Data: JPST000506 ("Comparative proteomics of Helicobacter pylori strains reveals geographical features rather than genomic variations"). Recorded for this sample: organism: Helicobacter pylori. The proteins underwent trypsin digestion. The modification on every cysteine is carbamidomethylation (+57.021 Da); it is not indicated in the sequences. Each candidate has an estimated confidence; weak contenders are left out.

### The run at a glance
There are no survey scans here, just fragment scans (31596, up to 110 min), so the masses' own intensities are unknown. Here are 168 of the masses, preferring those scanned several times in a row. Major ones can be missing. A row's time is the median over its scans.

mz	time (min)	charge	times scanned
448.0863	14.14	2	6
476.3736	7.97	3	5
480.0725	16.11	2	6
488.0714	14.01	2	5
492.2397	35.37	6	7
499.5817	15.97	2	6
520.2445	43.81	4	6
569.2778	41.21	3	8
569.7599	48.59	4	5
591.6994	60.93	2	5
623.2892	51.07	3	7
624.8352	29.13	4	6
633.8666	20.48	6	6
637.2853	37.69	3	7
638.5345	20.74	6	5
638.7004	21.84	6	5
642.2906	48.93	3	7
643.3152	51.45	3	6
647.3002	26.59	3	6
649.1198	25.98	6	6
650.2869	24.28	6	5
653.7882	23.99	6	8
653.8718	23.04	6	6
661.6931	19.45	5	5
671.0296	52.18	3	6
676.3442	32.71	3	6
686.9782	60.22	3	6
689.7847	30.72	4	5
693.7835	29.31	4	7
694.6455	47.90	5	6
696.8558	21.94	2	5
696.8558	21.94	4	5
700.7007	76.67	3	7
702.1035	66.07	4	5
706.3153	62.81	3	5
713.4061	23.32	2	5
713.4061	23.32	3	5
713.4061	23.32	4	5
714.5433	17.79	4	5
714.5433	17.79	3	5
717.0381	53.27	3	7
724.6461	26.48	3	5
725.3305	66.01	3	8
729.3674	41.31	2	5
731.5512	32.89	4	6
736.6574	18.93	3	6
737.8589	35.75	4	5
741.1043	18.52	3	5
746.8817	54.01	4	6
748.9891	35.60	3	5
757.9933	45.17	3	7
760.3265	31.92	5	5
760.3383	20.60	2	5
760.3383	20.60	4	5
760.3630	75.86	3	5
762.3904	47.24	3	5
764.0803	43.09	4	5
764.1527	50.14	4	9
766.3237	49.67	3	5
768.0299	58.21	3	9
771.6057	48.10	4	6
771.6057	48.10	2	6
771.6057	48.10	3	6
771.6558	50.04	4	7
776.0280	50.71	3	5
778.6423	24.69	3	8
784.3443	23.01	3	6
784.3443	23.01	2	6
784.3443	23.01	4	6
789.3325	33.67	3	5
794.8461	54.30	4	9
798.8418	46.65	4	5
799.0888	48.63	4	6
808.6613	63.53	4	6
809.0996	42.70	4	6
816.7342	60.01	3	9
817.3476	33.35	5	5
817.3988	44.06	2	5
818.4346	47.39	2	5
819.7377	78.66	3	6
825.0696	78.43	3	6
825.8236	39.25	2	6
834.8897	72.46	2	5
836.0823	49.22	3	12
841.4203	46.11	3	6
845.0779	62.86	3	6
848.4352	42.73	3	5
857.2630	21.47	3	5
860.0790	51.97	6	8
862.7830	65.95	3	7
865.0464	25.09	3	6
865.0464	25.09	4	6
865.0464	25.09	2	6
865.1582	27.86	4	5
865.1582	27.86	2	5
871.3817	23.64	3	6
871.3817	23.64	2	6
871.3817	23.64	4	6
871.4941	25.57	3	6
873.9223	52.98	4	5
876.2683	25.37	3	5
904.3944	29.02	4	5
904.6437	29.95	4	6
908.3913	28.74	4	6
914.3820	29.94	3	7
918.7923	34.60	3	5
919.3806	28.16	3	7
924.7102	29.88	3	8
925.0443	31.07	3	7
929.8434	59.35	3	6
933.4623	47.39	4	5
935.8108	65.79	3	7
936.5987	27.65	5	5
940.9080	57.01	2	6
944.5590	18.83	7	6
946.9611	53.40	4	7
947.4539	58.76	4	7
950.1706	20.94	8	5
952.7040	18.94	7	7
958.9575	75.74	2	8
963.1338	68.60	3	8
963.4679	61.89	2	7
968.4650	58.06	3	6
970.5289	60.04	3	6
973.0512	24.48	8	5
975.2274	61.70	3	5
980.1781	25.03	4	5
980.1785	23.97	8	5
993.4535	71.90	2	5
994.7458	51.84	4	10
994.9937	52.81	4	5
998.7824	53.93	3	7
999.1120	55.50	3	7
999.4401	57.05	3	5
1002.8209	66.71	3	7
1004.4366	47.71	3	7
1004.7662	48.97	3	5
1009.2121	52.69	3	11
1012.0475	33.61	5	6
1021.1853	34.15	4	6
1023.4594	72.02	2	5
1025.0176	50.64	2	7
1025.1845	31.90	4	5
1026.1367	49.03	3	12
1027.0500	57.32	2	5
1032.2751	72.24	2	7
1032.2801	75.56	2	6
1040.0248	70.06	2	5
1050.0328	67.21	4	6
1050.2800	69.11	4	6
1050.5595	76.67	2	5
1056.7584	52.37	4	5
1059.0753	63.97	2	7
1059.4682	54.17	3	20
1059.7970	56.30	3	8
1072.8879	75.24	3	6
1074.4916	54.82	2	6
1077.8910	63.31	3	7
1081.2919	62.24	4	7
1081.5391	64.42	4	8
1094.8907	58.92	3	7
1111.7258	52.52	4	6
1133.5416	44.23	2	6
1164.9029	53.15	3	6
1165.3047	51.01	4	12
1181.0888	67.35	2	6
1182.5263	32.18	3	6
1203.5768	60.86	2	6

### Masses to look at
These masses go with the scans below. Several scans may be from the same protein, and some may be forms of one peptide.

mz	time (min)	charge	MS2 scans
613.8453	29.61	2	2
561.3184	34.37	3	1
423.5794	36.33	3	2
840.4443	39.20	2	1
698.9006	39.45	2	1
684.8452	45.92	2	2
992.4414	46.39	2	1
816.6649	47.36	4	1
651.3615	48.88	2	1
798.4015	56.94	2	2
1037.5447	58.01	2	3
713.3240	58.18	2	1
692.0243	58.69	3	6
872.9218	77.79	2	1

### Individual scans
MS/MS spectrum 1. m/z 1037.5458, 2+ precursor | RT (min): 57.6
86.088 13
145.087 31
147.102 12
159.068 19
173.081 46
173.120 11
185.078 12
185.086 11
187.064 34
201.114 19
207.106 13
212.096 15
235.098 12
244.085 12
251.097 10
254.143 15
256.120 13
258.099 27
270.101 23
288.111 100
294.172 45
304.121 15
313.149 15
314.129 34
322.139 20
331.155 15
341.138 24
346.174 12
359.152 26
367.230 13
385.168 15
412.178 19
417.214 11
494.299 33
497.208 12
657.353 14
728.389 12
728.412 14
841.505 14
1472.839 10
Rank 1: TADAAGDGTTTATVLAYSIFK
Confidence: 90%
Peaks accounted for: [(270.101, "b3-H2O"), (288.111, "b3"), (294.172, "y2"), (304.121, "AYS-H2O internal"), (322.139, "AYS internal"), (331.155, "a4"), (341.138, "b4-H2O"), (359.152, "b4"), (412.178, "b5-H2O"), (494.299, "y4"), (657.353, "y5"), (728.389, "y6"), (841.505, "y7"), (1472.839, "y14")]

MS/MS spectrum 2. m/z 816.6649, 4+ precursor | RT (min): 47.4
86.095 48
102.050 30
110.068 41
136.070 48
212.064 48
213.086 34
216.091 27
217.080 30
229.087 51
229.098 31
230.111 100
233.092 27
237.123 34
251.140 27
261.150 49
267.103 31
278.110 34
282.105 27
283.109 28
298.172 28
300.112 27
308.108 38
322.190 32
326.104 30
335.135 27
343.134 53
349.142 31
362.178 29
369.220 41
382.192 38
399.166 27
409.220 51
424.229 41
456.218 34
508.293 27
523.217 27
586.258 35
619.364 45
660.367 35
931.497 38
Rank 1: NNNLTSESSVISQTYNAQGNPISALHVYNK
Confidence: 60%
Peaks accounted for: [(86.095, "immonium L/I"), (212.064, "b2-NH3"), (229.098, "b2"), (261.150, "y2"), (298.172, "PIS internal"), (322.190, "ALH internal"), (326.104, "b3-NH3"), (343.134, "b3"), (409.220, "SALH internal"), (424.229, "y3"), (456.218, "b4"), (619.364, "PISALH internal"), (660.367, "y5"), (931.497, "y8")]

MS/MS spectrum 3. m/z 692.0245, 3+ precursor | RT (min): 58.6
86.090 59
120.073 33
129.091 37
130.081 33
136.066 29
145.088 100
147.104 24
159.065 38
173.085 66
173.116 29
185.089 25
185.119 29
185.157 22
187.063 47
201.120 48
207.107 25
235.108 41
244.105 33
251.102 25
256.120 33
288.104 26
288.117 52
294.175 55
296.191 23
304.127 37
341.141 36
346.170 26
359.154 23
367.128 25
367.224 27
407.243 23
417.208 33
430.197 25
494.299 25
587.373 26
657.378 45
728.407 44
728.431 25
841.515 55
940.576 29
Same neutral mass as scan 1, in a different charge state. The peaks in common include scan 1's b3, b4, y2, y4 and y7.
Rank 1: TADAAGDGTTTATVLAYSIFK
Confidence: 90%
Peaks accounted for: [(130.081, "y1-NH3"), (288.117, "b3"), (294.175, "y2"), (341.141, "b4-H2O"), (359.154, "b4"), (430.197, "b5"), (494.299, "y4"), (657.378, "y5"), (728.407, "y6"), (841.515, "y7"), (940.576, "y8")]

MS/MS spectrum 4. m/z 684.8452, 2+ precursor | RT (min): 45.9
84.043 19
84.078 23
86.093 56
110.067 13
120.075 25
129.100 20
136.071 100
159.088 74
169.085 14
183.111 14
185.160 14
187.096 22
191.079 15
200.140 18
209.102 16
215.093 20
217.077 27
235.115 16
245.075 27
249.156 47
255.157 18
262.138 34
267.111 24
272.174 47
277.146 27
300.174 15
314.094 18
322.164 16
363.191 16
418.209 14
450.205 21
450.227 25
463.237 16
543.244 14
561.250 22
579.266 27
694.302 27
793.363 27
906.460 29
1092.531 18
Rank 1: LYWLVDESTDK
Confidence: 99%
Peaks accounted for: [(84.043, "immonium E-H2O"), (86.093, "immonium L/I"), (249.156, "a2"), (262.138, "y2"), (363.191, "y3"), (450.227, "y4"), (463.237, "b3"), (561.250, "y5-H2O"), (579.266, "y5"), (694.302, "y6"), (793.363, "y7"), (906.460, "y8"), (1092.531, "y9")]

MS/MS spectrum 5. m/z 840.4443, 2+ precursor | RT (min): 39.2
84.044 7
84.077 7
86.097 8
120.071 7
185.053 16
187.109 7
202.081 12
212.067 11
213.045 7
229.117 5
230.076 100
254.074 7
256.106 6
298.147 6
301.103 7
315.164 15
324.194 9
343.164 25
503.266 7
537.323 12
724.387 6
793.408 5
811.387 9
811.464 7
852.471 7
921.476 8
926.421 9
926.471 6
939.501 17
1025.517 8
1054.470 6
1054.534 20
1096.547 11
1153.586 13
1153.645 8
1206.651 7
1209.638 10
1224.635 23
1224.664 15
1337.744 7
Rank 1: DNLIAVDSSVESFRK
Confidence: 99%
Peaks accounted for: [(84.044, "immonium E-H2O"), (86.097, "immonium L/I"), (187.109, "SV internal"), (202.081, "a2"), (212.067, "b2-H2O"), (229.117, "VE internal"), (230.076, "b2"), (315.164, "a3"), (343.164, "b3"), (537.323, "y4"), (811.387, "b8-NH3"), (852.471, "y7"), (921.476, "y8-H2O"), (939.501, "y8"), (1054.534, "y9"), (1153.586, "y10"), (1206.651, "y11-H2O"), (1224.635, "y11"), (1337.744, "y12")]

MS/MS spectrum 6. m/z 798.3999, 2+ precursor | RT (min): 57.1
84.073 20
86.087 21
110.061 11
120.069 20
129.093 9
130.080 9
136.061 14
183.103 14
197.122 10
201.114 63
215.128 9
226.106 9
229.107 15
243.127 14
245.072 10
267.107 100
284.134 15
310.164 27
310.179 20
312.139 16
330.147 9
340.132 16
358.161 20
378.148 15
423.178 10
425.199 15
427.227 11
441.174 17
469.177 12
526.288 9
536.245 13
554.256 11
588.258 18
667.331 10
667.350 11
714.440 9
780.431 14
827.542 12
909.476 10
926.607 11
Rank 1: unidentified

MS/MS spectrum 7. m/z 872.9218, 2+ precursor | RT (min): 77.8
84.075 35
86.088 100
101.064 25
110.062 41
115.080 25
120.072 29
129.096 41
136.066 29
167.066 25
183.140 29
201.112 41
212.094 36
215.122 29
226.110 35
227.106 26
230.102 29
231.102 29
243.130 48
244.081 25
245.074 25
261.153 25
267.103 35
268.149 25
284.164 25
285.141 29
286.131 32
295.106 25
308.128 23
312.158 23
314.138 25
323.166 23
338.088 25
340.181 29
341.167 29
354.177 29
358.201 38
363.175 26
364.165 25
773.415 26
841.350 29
Rank 1: unassigned

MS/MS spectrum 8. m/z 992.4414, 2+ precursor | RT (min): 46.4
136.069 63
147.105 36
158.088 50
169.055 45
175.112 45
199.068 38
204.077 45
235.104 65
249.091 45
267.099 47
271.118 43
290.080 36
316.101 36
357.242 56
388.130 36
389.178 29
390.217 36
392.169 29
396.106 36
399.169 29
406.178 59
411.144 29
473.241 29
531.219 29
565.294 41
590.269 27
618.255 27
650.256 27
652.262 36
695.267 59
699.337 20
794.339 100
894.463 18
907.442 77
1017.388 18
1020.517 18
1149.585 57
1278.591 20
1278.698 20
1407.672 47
Rank 1: NAEDFEEEIIVCECAR
Confidence: 99%
Peaks accounted for: [(158.088, "a2"), (169.055, "b2-NH3"), (389.178, "y3-NH3"), (406.178, "y3"), (695.267, "y5"), (794.339, "y6"), (907.442, "y7"), (1020.517, "y8"), (1149.585, "y9"), (1278.591, "y10"), (1407.672, "y11")]

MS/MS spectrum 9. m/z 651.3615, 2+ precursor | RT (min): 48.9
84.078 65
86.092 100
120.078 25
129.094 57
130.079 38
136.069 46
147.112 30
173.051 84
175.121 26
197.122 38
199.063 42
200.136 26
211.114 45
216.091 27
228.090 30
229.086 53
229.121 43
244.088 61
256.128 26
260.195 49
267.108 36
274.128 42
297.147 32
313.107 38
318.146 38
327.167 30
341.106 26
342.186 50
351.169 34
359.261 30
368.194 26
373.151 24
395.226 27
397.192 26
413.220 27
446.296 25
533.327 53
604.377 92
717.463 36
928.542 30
Rank 1: N[Deamidated]GALNNIASSVLK
Confidence: 98%
Peaks accounted for: [(84.078, "immonium K-NH3"), (147.112, "y1"), (173.051, "b2"), (216.091, "a3"), (244.088, "b3"), (260.195, "y2"), (359.261, "y3"), (446.296, "y4"), (533.327, "y5"), (604.377, "y6"), (717.463, "y7"), (928.542, "y9-NH3")]

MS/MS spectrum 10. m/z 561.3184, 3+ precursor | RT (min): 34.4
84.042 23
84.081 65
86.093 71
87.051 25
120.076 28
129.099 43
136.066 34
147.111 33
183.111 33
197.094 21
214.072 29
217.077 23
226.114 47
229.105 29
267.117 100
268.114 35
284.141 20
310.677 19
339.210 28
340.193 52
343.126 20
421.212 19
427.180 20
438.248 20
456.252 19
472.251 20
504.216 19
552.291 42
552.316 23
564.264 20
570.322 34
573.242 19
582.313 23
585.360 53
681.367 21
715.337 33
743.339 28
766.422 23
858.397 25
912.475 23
Rank 1: EGLRNITAGANPIEVK
Confidence: 90%
Peaks accounted for: [(84.042, "immonium E-H2O"), (84.081, "immonium K-NH3"), (86.093, "immonium L/I"), (129.099, "y1-H2O"), (147.111, "y1"), (438.248, "b4-H2O"), (456.252, "b4"), (552.291, "b5-H2O"), (585.360, "y5"), (681.367, "y6-H2O"), (766.422, "b7-H2O"), (912.475, "b9")]

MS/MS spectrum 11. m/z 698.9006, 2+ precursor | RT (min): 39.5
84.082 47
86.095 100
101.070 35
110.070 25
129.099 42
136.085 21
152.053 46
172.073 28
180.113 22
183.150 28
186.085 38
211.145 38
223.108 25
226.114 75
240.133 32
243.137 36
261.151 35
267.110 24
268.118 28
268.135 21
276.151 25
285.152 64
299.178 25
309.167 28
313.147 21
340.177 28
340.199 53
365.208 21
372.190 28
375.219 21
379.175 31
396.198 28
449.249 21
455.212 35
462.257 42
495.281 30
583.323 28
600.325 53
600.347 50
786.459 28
Rank 1: NGLQVVSVPLENK
Confidence: 90%
Peaks accounted for: [(84.082, "immonium K-NH3"), (86.095, "immonium L/I"), (101.070, "immonium Q"), (129.099, "y1-H2O"), (172.073, "b2"), (261.151, "y2"), (268.135, "b3-NH3"), (285.152, "b3"), (340.177, "PLE internal"), (372.190, "y3-H2O"), (600.325, "y5")]

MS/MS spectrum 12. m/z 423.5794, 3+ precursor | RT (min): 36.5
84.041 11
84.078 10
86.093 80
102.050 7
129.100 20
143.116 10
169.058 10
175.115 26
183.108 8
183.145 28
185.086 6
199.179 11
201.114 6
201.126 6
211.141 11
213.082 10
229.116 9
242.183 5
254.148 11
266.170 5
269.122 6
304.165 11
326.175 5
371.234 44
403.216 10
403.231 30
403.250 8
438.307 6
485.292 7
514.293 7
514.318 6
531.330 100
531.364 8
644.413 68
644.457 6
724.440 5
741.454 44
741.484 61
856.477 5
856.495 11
Rank 1: EGIIDPLKVER
Confidence: 99%
Peaks accounted for: [(169.058, "b2-H2O"), (175.115, "y1"), (201.126, "ID-CO internal"), (211.141, "PL internal"), (229.116, "ID internal"), (242.183, "LK internal"), (266.170, "y4^2+"), (304.165, "y2"), (326.175, "IDP internal"), (371.234, "y6^2+"), (403.231, "y3"), (438.307, "PLKV internal"), (485.292, "y8^2+"), (514.293, "y4-NH3"), (531.330, "y4"), (644.413, "y5"), (724.440, "y6-NH3"), (741.454, "y6"), (856.495, "y7")]

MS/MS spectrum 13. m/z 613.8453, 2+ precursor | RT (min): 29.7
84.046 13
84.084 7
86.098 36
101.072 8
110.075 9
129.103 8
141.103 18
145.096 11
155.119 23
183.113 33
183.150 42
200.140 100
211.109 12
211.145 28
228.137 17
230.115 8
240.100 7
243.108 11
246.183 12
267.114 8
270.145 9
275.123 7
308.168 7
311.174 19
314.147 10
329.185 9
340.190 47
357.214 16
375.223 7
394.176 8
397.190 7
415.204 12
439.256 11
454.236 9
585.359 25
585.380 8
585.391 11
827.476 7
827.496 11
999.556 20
Rank 1: NITAGANPIEVK
Confidence: 99%
Peaks accounted for: [(84.046, "immonium E-H2O"), (84.084, "immonium K-NH3"), (86.098, "immonium L/I"), (129.103, "y1-H2O"), (183.150, "PI-CO internal"), (200.140, "a2"), (211.109, "b2-NH3"), (211.145, "PI internal"), (228.137, "b2"), (230.115, "TAG internal"), (243.108, "GAN internal"), (246.183, "y2"), (311.174, "b3-H2O"), (314.147, "AGAN internal"), (329.185, "b3"), (340.190, "PIE internal"), (357.214, "y3-H2O"), (375.223, "y3"), (439.256, "PIEV internal"), (454.236, "NPIE internal"), (585.359, "y5"), (827.476, "y8"), (999.556, "y10")]

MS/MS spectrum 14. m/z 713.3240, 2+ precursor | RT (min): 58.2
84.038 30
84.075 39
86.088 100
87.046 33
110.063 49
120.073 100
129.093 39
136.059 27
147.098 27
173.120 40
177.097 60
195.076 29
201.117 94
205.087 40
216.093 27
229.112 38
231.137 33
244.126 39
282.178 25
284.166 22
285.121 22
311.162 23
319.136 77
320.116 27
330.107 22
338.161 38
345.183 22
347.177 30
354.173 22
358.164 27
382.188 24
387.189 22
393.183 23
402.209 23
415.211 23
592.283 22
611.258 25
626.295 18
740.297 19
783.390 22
Rank 1: DLESQIESMMDK
Confidence: 90%
Peaks accounted for: [(358.164, "b3"), (393.183, "y3"), (611.258, "y5"), (740.297, "y6")]

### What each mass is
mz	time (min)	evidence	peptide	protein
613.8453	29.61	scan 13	NITAGANPIEVK	groEL
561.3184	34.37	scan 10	EGLRNITAGANPIEVK	groEL
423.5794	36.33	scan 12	EGIIDPLKVER	groEL
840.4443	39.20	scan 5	DNLIAVDSSVESFRK	cagA
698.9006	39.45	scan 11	NGLQVVSVPLENK	pqqE
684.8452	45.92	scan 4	LYWLVDESTDK	Nitrogen fixation protein NifU (A0A7K1NYC8)
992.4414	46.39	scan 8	NAEDFEEEIIVCECAR	Nitrogen fixation protein NifU (A0A7K1NYC8)
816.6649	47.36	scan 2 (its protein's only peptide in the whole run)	NNNLTSESSVISQTYNAQGNPISALHVYNK (uncertain)	a variant or close relative of Vacuolating cytotoxin autotransporter (A0AAD1DFG1), if the peptide is right (rests on one peptide)
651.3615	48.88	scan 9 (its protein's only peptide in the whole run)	N[Deamidated]GALNNIASSVLK	gpmI (rests on one peptide)
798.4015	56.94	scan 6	unknown	-
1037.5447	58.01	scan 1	TADAAGDGTTTATVLAYSIFK	groEL
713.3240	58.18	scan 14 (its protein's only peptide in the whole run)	DLESQIESMMDK	M48 family peptidase (A0A438RYT1) (rests on one peptide)
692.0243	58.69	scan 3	TADAAGDGTTTATVLAYSIFK	groEL
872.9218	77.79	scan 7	unknown	-

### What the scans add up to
- Scans 1, 3, 10, 12 and 13: 4 peptides of Chaperonin GroEL (groEL, P42383). These scans cover residues 80-116 and 488-498 of its 546 residues.
- Scans 4 and 8: 2 peptides of Nitrogen fixation protein NifU (F7218_00595, A0A7K1NYC8). These scans cover residues 60-70 and 150-165 of its 326 residues.